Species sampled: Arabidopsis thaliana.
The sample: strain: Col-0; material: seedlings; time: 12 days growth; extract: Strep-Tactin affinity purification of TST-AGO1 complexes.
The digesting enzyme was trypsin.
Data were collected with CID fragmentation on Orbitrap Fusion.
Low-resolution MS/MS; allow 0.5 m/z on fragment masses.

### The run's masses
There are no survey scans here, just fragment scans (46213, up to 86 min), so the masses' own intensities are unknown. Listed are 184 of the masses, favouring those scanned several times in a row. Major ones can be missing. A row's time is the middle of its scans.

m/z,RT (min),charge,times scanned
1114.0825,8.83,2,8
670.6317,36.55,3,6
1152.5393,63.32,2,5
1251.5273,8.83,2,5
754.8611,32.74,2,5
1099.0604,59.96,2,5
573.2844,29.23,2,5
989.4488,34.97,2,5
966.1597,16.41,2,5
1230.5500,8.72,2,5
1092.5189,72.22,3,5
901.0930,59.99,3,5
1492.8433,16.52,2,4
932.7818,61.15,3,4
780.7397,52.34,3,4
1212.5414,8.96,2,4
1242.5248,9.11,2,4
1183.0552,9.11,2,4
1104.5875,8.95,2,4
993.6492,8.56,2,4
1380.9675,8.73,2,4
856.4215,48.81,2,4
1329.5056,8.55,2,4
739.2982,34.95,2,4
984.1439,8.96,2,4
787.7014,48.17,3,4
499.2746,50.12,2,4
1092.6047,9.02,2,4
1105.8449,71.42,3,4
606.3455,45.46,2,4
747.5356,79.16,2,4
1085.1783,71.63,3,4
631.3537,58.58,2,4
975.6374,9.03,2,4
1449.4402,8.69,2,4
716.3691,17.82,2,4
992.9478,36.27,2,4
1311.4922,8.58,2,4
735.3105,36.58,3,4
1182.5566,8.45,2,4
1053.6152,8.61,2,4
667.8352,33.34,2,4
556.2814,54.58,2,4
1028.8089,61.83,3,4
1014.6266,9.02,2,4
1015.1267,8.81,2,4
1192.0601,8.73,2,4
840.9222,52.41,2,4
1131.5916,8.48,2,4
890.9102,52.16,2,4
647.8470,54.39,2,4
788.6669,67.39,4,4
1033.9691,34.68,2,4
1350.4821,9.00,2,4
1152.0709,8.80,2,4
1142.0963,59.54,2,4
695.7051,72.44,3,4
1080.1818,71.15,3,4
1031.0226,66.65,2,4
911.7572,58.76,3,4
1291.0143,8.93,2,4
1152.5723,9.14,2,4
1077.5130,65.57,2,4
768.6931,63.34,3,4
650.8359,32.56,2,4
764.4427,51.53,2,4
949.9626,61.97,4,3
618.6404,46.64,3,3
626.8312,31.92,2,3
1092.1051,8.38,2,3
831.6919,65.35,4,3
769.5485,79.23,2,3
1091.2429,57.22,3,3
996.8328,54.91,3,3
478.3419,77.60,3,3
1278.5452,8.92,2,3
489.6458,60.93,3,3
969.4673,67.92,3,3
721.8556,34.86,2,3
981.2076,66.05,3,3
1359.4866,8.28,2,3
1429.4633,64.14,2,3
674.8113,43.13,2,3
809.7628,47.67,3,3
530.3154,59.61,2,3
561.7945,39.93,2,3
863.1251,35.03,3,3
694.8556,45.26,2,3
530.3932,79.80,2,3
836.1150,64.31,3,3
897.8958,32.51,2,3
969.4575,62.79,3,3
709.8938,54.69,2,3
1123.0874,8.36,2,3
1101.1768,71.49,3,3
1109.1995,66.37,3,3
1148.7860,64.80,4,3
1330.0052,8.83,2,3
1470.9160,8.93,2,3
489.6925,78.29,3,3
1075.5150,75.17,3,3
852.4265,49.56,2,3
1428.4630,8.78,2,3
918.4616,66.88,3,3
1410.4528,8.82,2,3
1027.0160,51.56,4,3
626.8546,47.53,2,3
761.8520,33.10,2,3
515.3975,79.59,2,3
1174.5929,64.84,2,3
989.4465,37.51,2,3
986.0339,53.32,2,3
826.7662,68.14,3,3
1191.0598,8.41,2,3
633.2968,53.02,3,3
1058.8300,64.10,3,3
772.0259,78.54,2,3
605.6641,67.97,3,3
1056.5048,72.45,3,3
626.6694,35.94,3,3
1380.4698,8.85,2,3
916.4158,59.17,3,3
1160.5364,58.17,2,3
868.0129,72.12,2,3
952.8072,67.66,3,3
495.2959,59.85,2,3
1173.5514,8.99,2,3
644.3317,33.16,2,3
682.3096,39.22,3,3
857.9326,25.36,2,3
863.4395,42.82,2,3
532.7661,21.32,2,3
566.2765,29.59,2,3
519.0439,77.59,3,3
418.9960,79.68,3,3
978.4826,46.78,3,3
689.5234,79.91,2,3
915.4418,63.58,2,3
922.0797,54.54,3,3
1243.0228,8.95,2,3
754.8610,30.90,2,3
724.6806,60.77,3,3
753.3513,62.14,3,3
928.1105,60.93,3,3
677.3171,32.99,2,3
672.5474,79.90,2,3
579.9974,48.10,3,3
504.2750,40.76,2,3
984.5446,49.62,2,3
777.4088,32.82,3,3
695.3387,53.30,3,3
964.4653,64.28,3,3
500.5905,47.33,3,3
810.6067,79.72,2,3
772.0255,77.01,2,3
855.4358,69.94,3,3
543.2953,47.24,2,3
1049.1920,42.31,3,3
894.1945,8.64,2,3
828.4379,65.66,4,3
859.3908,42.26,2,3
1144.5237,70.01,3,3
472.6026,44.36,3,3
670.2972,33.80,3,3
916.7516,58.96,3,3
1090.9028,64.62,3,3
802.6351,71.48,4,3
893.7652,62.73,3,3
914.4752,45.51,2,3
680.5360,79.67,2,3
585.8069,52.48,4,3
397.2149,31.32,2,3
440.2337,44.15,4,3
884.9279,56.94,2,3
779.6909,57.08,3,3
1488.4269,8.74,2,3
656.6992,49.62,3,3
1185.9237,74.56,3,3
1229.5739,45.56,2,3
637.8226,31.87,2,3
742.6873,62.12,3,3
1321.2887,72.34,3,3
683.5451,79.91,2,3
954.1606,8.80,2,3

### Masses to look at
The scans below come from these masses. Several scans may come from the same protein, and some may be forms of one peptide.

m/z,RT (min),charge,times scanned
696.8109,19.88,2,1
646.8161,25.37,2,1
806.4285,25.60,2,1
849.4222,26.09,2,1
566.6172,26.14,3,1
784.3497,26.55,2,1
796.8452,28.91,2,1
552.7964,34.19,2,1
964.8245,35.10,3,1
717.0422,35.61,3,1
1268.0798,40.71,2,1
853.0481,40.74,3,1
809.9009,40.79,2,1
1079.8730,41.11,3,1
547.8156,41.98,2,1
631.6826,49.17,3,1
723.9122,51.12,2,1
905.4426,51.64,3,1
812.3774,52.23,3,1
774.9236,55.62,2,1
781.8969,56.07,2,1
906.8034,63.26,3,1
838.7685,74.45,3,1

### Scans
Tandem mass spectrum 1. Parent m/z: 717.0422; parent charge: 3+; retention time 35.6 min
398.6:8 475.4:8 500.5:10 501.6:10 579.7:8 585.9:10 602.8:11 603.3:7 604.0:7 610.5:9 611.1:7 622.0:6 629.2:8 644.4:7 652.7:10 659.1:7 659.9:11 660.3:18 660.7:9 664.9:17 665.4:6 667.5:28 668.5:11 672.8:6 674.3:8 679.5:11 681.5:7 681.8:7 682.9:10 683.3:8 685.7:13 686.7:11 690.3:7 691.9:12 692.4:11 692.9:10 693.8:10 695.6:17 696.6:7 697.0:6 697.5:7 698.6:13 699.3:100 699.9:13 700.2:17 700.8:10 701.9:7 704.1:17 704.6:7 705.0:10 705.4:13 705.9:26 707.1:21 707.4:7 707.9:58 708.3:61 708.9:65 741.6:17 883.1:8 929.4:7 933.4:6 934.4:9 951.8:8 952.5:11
Proposed sequence: unidentified

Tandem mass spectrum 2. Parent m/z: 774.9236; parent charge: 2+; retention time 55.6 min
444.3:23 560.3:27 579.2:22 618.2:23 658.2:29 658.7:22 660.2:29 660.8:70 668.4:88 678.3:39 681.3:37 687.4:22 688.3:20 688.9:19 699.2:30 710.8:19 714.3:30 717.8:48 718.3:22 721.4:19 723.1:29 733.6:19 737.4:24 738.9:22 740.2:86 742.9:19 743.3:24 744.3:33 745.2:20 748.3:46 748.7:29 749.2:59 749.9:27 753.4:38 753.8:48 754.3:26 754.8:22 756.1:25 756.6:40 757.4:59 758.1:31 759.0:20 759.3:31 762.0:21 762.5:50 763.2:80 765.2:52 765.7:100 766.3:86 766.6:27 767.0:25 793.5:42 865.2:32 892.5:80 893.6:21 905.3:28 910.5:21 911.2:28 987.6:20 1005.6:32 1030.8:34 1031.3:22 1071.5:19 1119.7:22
Proposed sequence: NVTDNIVDVIYKR
Est. probability: 0.99
Alternatives: none found
Protein: Pyrophosphate--fructose 6-phosphate 1-phosphotransferase subunit beta 2 (PFP-BETA2, F4JGR5)
What each peak is:
mz,ion
668.4,y11(2+)
678.3,y5
765.7,precursor-18(2+)
793.5,y6
892.5,y7
893.6,y7 isotope
987.6,y8-18
1005.6,y8
1119.7,y9

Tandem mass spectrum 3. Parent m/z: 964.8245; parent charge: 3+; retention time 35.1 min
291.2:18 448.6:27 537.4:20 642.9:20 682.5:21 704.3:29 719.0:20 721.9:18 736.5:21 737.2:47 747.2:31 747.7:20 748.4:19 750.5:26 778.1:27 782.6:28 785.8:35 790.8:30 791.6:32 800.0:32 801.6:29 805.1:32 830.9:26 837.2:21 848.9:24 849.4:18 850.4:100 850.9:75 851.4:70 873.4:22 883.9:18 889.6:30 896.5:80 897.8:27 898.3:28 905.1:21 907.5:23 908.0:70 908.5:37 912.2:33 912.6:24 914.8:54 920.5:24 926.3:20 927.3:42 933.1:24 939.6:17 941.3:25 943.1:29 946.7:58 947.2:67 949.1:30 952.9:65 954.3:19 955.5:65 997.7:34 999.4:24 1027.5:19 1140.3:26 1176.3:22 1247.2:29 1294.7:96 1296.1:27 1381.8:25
Proposed sequence: QQQQRPATTVAGASSSPAETPSVAAAPQR
Est. probability: 0.90
Alternatives: none found
Protein: Formin-like protein 7 (FH7, Q9XIE0)
What each peak is:
mz,ion
682.5,y14-18(2+)
800.0,b16(2+)
837.2,y26(3+) or b7
883.9,b18(2+)
896.5,y9
920.5,b8-18
927.3,y20(2+)
939.6,b19-18(2+)
997.7,y10
999.4,b20(2+)
1176.3,b24(2+)
1247.2,b26(2+)
1294.7,y13
1296.1,b27(2+)
1381.8,y14

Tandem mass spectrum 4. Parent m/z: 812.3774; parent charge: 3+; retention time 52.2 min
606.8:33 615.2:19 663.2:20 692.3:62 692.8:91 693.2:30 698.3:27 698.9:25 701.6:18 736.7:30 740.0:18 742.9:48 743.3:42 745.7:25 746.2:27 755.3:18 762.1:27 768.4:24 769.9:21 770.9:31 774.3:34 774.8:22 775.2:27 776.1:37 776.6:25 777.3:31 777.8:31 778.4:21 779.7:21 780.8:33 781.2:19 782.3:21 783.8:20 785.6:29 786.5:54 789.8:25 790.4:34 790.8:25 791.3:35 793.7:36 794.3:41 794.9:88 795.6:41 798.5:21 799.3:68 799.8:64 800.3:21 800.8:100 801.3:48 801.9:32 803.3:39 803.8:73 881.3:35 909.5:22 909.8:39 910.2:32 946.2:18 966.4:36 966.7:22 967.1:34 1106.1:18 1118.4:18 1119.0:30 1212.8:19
Proposed sequence: LSDGMNGYLTPC(cam)SGETHPPVFR
Est. probability: 0.90
Alternatives: none found
Protein: 5'-3' exoribonuclease 3 (XRN3, Q9FQ03)
What each peak is:
mz,ion
606.8,y16(3+)
615.2,y5
692.8,y12(2+)
698.9,b13(2+)
742.9,y13(2+)
799.3,y14(2+)
881.3,y15(2+)
909.8,y16(2+)
966.4,y17(2+)
1118.4,y20(2+)

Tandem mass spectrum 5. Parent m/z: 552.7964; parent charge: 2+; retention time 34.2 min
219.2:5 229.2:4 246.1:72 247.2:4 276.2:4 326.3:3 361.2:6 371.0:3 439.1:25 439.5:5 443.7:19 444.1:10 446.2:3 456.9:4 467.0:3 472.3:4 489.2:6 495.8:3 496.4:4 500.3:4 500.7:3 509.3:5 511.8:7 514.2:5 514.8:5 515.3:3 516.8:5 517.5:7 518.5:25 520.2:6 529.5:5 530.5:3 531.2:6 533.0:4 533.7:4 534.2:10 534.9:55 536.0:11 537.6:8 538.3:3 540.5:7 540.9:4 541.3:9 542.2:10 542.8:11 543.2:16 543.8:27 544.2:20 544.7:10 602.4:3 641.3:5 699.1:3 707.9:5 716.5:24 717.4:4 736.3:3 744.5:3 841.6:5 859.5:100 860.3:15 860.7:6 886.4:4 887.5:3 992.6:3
Proposed sequence: SMGINLKDAR
Est. probability: 0.99
Alternatives: none found
Protein: Chaperone protein ClpC1, chloroplastic (CLPC1, Q9FI56)
What each peak is:
mz,ion
219.2,b2
229.2,y2-17
246.1,y2
276.2,b3
443.7,y8(2+)
472.3,y4-17
489.2,y4
543.8,precursor-18(2+)
602.4,y5
716.5,y6
717.4,y6 isotope
744.5,b7
841.6,b8-18
859.5,b8
860.3,b8 isotope
886.4,y8

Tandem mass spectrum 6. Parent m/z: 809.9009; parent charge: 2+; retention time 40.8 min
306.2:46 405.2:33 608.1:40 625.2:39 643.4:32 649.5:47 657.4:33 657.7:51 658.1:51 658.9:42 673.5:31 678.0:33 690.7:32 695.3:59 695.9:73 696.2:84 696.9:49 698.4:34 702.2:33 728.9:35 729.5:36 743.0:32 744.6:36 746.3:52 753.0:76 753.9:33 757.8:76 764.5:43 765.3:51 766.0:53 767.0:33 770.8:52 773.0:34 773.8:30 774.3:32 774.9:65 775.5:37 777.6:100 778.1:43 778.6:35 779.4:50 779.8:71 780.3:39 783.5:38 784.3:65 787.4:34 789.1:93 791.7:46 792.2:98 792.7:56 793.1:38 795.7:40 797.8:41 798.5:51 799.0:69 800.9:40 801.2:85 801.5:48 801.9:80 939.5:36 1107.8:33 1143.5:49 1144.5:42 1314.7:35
Proposed sequence: NNGTTEVKEAVAVTDA
Est. probability: 0.90
Alternatives: none found
Protein: hypothetical protein (At1g56580, A0A178WAJ6)
What each peak is:
mz,ion
306.2,y3
405.2,y4
695.9,y14(2+)
753.0,y15(2+)
775.5,y8
801.2,precursor-18(2+)
1143.5,b11
1144.5,b11 isotope

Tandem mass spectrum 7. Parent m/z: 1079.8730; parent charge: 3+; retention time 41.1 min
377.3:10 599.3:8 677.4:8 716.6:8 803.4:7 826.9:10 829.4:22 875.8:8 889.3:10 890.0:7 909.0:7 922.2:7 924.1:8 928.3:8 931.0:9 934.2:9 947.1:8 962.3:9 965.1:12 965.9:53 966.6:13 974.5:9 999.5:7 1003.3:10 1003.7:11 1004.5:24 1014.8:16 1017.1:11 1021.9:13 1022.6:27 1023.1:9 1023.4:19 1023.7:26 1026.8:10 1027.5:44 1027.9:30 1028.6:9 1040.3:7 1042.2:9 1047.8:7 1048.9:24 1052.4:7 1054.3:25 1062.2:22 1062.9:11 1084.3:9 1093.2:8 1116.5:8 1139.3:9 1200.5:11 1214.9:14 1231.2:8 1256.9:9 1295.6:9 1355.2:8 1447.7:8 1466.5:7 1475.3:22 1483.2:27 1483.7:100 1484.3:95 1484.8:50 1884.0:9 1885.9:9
Proposed sequence: KPSESNSVPQNQTVSNSVPHNQTYILDPR with an M+1 precursor
Est. probability: 0.55
Alternatives: none found
Protein: Formin-like protein 7 (FH7, Q9XIE0), if the peptide is right
What each peak is:
mz,ion
677.4,y11(2+)
803.4,y21(3+)
829.4,b8
875.8,b24(3+)
1116.5,b21(2+)
1231.2,b23(2+)
1256.9,y10
1483.7,b27(2+)
1884.0,b18

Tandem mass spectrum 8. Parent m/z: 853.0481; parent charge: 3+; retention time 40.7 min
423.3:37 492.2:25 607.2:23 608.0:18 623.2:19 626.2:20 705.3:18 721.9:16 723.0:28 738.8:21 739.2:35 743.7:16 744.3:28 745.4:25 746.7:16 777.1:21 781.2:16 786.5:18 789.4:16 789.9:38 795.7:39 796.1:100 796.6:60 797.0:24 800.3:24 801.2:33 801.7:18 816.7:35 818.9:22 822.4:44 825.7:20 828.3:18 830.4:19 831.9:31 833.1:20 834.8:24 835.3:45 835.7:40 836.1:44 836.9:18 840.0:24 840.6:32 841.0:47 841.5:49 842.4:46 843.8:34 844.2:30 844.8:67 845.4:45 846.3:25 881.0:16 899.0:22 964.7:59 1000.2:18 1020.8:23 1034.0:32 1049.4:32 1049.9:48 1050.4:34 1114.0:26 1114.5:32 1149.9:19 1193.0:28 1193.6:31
Proposed sequence: unknown

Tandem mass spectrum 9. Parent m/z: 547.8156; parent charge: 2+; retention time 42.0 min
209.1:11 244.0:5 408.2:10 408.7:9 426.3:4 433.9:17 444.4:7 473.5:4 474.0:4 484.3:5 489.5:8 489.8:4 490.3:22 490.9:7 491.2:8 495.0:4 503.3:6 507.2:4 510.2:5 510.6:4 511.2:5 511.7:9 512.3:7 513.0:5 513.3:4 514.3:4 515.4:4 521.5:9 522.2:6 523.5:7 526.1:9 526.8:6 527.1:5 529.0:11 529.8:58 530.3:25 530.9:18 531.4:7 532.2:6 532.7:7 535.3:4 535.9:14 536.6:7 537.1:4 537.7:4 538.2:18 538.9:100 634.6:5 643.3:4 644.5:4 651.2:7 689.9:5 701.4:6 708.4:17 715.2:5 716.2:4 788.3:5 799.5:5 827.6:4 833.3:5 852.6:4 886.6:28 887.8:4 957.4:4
Proposed sequence: HASLLESLPK
Est. probability: 0.99
Alternatives: none found
Protein: Nuclear pore complex protein NUP58 (NUP58, Q8RWH9)
What each peak is:
mz,ion
209.1,b2
244.0,y2
444.4,y4
522.2,b5
538.9,precursor-18(2+)
651.2,b6
799.5,y7
886.6,y8

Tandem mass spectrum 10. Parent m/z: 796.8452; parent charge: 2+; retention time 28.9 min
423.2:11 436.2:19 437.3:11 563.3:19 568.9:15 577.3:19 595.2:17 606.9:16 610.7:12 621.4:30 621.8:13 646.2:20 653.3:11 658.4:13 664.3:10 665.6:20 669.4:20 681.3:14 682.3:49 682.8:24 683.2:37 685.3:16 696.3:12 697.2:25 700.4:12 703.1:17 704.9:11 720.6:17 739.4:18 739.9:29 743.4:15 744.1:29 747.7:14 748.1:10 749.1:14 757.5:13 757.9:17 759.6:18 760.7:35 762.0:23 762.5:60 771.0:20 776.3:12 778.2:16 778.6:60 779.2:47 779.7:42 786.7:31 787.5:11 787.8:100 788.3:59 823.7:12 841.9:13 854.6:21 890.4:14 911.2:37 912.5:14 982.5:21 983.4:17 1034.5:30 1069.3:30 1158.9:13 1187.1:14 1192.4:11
Proposed sequence: TSYATSAGSDYGGGGGGK
Est. probability: 0.90
Alternatives: none found
Protein: Formin-like protein 7 (FH7, Q9XIE0)
What each peak is:
mz,ion
423.2,b4
621.4,y15(2+)
664.3,b7-18
682.3,b7
703.1,y16(2+)
739.4,b8
787.8,precursor-18(2+)
854.6,y10
911.2,y11
982.5,y12
983.4,y12 isotope

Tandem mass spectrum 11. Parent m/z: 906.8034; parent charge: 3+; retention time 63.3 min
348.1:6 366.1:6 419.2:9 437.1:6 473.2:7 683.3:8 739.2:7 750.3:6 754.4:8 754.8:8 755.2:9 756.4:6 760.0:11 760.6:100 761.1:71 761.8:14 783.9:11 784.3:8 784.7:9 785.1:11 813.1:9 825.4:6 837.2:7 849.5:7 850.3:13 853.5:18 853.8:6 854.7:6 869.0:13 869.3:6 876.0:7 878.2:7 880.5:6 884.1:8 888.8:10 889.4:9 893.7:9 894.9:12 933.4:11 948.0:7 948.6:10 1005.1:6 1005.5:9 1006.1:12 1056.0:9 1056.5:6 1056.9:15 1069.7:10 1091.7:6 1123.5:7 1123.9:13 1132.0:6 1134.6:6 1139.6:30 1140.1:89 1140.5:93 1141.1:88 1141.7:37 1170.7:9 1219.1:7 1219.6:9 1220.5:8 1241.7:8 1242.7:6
Proposed sequence: GVRDIYDTDGSNAIATSEPLAVLVNK
Est. probability: 0.90
Alternatives: none found
Protein: Carboxyl-terminal-processing peptidase 2, chloroplastic (CTPA2, O23614)
What each peak is:
mz,ion
473.2,y4
825.4,b16(2+)
853.5,y8
869.0,b17(2+)
933.4,b18(2+)
1069.7,y10
1123.9,b22(2+)
1170.7,y11
1241.7,y12
1242.7,y12 isotope

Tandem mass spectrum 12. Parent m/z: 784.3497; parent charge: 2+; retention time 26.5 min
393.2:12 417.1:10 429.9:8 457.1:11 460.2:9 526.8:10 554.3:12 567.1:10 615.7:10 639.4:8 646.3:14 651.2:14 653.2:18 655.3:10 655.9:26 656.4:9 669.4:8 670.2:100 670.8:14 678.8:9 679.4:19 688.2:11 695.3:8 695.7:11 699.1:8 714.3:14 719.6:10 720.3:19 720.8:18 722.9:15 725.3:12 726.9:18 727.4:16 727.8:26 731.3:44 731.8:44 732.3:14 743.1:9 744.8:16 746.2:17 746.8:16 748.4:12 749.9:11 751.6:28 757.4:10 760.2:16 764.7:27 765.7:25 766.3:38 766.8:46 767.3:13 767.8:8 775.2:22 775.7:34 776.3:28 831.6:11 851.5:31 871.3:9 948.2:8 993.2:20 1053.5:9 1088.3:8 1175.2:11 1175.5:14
Proposed sequence: AGESDEKGDGNDFVK
Est. probability: 0.99
Alternatives: none found
Protein: 5'-3' exoribonuclease 3 (XRN3, Q9FQ03)
What each peak is:
mz,ion
393.2,y3
460.2,b5
655.9,y12(2+)
679.4,y6
699.1,b7-18
720.3,y13(2+)
775.7,precursor-18(2+)
851.5,y8
871.3,b9-18
1175.5,b12

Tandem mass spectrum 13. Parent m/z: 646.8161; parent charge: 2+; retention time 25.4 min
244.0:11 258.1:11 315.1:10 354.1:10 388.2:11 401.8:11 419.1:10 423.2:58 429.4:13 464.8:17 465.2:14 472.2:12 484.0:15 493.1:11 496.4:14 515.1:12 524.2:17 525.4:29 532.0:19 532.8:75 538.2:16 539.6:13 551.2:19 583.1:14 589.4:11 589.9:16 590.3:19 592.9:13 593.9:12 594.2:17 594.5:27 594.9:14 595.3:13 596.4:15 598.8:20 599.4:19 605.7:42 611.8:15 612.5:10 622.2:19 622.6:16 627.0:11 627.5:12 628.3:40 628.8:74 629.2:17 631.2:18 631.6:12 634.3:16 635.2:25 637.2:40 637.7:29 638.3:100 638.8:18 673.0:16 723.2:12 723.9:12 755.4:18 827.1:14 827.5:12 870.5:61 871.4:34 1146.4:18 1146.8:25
Proposed sequence: NEAVRGQDFEK
Est. probability: 0.99
Alternatives: none found
Protein: Chaperone protein ClpC1, chloroplastic (CLPC1, Q9FI56)
What each peak is:
mz,ion
244.0,b2
315.1,b3
423.2,y3
525.4,y9(2+)
538.2,y4
589.9,y10(2+)
627.5,b6
638.3,precursor-18(2+)
755.4,b7
870.5,b8
871.4,b8 isotope
1146.4,b10

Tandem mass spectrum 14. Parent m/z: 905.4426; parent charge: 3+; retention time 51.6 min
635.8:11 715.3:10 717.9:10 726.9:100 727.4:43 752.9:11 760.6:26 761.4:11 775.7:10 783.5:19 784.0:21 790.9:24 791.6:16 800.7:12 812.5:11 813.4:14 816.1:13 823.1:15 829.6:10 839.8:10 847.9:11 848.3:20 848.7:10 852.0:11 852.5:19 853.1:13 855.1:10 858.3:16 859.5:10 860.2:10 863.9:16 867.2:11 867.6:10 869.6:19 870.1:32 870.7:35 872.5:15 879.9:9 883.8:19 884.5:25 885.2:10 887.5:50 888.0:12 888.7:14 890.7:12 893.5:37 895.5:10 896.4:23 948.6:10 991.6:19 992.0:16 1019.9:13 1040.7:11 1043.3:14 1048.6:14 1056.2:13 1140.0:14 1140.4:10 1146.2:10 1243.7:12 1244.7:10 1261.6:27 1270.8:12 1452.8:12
Proposed sequence: NSQDTWSQGGSLPSPTPNQITTPTAK with an M+1 precursor
Est. probability: 0.60
Alternatives: none found
Protein: Zinc finger CCCH domain-containing protein 19 (NERD, Q9SIV5), if the peptide is right
What each peak is:
mz,ion
726.9,y14(2+)
783.5,y15(2+)
859.5,y8
870.7,b17(2+)
991.6,y20(2+)
1043.3,b10-18
1048.6,b20(2+)
1261.6,b12
1452.8,y14

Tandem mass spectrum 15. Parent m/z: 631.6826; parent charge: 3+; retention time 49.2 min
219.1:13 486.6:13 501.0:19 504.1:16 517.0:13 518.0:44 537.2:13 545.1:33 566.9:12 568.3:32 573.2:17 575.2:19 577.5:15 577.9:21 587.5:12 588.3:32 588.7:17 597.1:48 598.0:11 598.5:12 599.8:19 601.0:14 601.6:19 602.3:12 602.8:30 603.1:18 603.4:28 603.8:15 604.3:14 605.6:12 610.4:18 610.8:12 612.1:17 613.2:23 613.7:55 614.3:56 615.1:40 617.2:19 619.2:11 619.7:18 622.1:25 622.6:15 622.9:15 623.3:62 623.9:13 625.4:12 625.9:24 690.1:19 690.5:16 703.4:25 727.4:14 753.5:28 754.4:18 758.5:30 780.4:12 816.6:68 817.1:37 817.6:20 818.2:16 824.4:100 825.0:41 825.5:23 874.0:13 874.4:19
Proposed sequence: no peptide assigned

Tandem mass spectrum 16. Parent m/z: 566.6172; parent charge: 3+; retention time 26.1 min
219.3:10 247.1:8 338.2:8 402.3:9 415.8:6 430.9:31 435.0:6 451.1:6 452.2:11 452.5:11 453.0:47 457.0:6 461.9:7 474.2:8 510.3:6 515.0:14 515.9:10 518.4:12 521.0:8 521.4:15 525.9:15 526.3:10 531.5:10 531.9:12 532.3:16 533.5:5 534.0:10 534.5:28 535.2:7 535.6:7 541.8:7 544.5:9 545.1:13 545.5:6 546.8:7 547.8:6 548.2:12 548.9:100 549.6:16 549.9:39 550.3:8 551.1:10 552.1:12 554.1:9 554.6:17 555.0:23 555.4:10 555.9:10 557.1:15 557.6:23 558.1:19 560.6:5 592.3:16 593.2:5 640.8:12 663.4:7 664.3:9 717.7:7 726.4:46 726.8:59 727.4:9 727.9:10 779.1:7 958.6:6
Proposed sequence: VFGDQKEGSSAAATTTK
Est. probability: 0.99
Alternatives: none found
Protein: UDP-glucuronic acid decarboxylase 2 (UXS2, Q9LZI2)
What each peak is:
mz,ion
219.3,a2
247.1,b2
338.2,b6(2+)
430.9,b8(2+)
518.4,b10(2+)
521.4,y5
554.1,b11(2+)
592.3,y6
593.2,y6 isotope
663.4,y7
726.8,y15(2+)

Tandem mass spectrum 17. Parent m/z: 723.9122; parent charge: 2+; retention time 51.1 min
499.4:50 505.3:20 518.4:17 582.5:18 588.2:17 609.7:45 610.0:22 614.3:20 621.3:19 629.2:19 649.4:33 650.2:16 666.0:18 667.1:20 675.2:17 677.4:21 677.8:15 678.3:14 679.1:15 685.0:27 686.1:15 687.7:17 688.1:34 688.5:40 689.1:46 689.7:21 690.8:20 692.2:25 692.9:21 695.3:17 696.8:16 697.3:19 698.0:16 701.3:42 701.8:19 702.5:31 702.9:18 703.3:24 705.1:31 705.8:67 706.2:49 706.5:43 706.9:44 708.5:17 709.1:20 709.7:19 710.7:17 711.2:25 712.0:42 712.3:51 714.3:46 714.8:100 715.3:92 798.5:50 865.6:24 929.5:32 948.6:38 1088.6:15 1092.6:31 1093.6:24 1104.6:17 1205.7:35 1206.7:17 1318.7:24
Proposed sequence: KLLYMAIDGVAPR
Est. probability: 0.99
Alternatives: none found
Protein: 5'-3' exoribonuclease 3 (XRN3, Q9FQ03)
What each peak is:
mz,ion
499.4,y5
518.4,b4
614.3,y6
649.4,b5
714.8,precursor-18(2+)
798.5,y8
929.5,y9
948.6,b8
1092.6,y10
1093.6,y10 isotope
1104.6,b10
1205.7,y11
1206.7,y11 isotope
1318.7,y12

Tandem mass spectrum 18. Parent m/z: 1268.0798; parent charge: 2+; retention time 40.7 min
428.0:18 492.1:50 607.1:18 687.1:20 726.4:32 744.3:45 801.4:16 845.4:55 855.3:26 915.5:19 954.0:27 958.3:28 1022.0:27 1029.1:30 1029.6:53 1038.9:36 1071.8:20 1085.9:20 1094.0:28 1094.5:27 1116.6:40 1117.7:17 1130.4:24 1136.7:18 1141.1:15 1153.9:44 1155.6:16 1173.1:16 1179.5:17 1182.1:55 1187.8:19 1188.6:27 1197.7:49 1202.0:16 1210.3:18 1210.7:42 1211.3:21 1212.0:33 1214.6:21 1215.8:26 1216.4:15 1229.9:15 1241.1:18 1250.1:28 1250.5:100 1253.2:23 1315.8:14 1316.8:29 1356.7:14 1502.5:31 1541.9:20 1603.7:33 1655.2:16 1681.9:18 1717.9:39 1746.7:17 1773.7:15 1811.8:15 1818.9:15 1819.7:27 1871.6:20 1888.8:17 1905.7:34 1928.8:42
Proposed sequence: TASAEGLSTNTGEEASAITHDETSR
Est. probability: 0.99
Alternatives: none found
Protein: Membrane steroid-binding protein 2 (MSBP2, Q9M2Z4)
What each peak is:
mz,ion
492.1,y4
607.1,y5
744.3,y6
845.4,y7
958.3,y8
1029.6,y9
1038.9,y20(2+)
1116.6,y10
1117.7,y10 isotope
1182.1,y23(2+)
1502.5,y14
1603.7,y15
1717.9,y16
1773.7,b19-18
1818.9,y17
1888.8,y18-17
1905.7,y18
1928.8,b20

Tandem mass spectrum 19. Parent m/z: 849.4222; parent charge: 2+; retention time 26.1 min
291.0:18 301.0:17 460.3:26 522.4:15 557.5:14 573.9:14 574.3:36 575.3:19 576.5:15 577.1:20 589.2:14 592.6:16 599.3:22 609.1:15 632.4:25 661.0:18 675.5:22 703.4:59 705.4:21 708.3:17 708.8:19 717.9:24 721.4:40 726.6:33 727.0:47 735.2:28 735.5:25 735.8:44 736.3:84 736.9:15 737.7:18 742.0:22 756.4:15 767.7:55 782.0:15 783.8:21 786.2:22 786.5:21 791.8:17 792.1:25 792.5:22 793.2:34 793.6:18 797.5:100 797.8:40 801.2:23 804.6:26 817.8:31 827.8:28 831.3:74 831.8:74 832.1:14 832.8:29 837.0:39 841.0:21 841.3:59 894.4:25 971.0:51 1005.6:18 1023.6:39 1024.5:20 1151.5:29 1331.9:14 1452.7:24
Proposed sequence: VFGDQKEGSSAAATTTK
Est. probability: 0.90
Alternatives: none found
Protein: UDP-glucuronic acid decarboxylase 2 (UXS2, Q9LZI2)
What each peak is:
mz,ion
576.5,y12(2+)
675.5,b6
726.6,y15(2+)
786.2,b7-18
841.3,precursor-17(2+)
894.4,y10
1023.6,y11
1024.5,y11 isotope
1151.5,y12

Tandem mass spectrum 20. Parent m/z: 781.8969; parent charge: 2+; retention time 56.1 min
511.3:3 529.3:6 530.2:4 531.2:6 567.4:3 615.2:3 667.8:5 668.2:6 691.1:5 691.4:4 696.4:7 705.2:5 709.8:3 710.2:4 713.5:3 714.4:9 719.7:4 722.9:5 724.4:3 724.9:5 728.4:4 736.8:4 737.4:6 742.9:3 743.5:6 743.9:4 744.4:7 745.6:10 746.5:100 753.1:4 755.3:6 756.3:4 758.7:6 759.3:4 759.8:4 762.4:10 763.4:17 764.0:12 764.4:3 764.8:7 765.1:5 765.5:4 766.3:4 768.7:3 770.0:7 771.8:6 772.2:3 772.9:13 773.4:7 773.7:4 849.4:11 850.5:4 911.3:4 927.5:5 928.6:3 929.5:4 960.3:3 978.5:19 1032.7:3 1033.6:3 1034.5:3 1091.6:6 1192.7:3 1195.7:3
Proposed sequence: GSLLTLESAC(cam)NELR
Est. probability: 0.99
Alternatives: none found
Protein: Formin-like protein 7 (FH7, Q9XIE0)
What each peak is:
mz,ion
567.4,b6-18
691.4,y5
696.4,b7-18
714.4,b7
762.4,y6
772.9,precursor-18(2+)
849.4,y7
850.5,y7 isotope
978.5,y8
1032.7,b10
1091.6,y9

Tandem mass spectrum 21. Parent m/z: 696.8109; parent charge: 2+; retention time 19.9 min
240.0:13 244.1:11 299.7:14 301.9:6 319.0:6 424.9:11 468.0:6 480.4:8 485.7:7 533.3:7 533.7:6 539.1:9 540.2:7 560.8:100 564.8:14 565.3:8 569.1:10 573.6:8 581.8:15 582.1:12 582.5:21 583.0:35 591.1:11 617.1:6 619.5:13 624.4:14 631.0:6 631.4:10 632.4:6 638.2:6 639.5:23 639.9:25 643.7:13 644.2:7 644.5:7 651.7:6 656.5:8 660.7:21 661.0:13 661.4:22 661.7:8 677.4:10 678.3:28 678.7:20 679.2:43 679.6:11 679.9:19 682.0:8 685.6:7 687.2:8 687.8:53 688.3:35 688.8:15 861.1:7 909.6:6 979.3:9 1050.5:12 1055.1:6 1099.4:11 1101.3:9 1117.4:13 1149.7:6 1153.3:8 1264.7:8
Proposed sequence: KDVATDDDDAAKE
Est. probability: 0.99
Alternatives: none found
Protein: Membrane steroid-binding protein 2 (MSBP2, Q9M2Z4)
What each peak is:
mz,ion
244.1,b2
533.3,y5
631.4,y6-17
687.8,precursor-18(2+)
979.3,y9
1050.5,y10
1099.4,b11-18
1117.4,b11
1149.7,y11
1264.7,y12

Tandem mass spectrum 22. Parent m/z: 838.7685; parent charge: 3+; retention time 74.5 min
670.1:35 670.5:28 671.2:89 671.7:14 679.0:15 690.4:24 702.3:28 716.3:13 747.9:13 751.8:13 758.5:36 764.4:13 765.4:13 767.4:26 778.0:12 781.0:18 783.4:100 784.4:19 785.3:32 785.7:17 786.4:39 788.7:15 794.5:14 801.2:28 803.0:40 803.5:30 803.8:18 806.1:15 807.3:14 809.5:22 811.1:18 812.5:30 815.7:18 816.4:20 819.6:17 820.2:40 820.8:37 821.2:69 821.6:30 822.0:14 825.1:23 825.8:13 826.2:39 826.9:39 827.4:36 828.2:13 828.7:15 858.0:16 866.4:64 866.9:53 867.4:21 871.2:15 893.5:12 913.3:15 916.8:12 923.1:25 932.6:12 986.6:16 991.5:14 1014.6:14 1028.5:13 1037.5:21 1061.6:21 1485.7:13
Proposed sequence: (ac)-ASQLDLIGGDYIAGISINPPTNSR
Est. probability: 0.90
Alternatives: none found
Protein: Pyrophosphate--fructose 6-phosphate 1-phosphotransferase subunit beta 2 (PFP-BETA2, F4JGR5)
What each peak is:
mz,ion
670.5,y13(2+)
671.2,y6
751.8,y14(2+)
765.4,b15(2+) or b7-18
783.4,b7
784.4,b7 isotope
785.3,y7
809.5,y15(2+)
866.4,y17(2+)
923.1,y18(2+)

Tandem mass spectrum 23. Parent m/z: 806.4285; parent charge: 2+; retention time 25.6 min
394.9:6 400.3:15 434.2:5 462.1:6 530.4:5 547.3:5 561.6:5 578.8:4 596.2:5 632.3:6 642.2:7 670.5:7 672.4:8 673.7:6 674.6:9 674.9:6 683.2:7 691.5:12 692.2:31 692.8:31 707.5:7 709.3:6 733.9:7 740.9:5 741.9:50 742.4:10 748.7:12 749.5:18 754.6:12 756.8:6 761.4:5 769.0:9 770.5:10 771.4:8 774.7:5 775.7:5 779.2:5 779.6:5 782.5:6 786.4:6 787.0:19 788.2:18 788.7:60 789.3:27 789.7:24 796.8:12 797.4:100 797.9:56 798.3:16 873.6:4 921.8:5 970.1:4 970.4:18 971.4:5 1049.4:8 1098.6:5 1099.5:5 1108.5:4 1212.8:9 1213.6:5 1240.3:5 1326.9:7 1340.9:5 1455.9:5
Proposed sequence: EREVQPSLGSEKPR
Est. probability: 0.99
Alternatives: none found
Protein: Zinc finger CCCH domain-containing protein 19 (NERD, Q9SIV5)
What each peak is:
mz,ion
400.3,y3
642.2,b5
741.9,y13(2+)
786.4,y7
797.4,precursor-18(2+)
873.6,y8
970.4,y9
971.4,y9 isotope
1098.6,y10
1212.8,b11
1213.6,b11 isotope
1326.9,y12
1340.9,b12

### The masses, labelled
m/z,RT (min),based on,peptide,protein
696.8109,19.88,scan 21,KDVATDDDDAAKE,MSBP2
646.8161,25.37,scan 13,NEAVRGQDFEK,CLPC1
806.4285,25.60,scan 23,EREVQPSLGSEKPR,NERD
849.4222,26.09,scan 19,VFGDQKEGSSAAATTTK,UXS2
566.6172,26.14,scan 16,VFGDQKEGSSAAATTTK,UXS2
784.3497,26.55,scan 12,AGESDEKGDGNDFVK,XRN3
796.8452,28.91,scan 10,TSYATSAGSDYGGGGGGK,FH7
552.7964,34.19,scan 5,SMGINLKDAR,CLPC1
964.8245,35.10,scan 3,QQQQRPATTVAGASSSPAETPSVAAAPQR,FH7
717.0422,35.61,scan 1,not assigned,-
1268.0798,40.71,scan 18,TASAEGLSTNTGEEASAITHDETSR,MSBP2
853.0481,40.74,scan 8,not assigned,-
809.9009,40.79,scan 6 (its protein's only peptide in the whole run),NNGTTEVKEAVAVTDA,hypothetical protein (A0A178WAJ6) (rests on one peptide)
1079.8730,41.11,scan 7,KPSESNSVPQNQTVSNSVPHNQTYILDPR with an M+1 precursor (uncertain),"FH7, if the peptide is right"
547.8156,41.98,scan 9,HASLLESLPK,NUP58
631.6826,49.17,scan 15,not assigned,-
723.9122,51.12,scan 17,KLLYMAIDGVAPR,XRN3
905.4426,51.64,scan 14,NSQDTWSQGGSLPSPTPNQITTPTAK with an M+1 precursor (uncertain),"NERD, if the peptide is right"
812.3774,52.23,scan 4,LSDGMNGYLTPC(cam)SGETHPPVFR,XRN3
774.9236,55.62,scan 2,NVTDNIVDVIYKR,PFP-BETA2
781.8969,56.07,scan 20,GSLLTLESAC(cam)NELR,FH7
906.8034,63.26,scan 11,GVRDIYDTDGSNAIATSEPLAVLVNK,CTPA2
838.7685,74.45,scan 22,(ac)-ASQLDLIGGDYIAGISINPPTNSR,PFP-BETA2

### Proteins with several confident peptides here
- Scans 2 and 22: 2 peptides of Pyrophosphate--fructose 6-phosphate 1-phosphotransferase subunit beta 2 (PFP-BETA2, F4JGR5). These scans cover residues 2-25 and 311-323 of its 569 residues.
- Scans 3, 10 and 20: 3 peptides of Formin-like protein 7 (FH7, Q9XIE0). These scans cover residues 197-214, 633-646 and 872-900 of its 929 residues. Scan 7 may belong here too.
- Scans 4, 12 and 17: 3 peptides of 5'-3' exoribonuclease 3 (XRN3, Q9FQ03). These scans cover residues 96-108, 285-299 and 745-766 of its 1020 residues.
- Scans 5 and 13: 2 peptides of Chaperone protein ClpC1, chloroplastic (CLPC1, Q9FI56). These scans cover residues 144-153 and 522-532 of its 929 residues.
- Scans 18 and 21: 2 peptides of Membrane steroid-binding protein 2 (MSBP2, Q9M2Z4). These scans cover residues 184-208 and 221-233 of its 233 residues.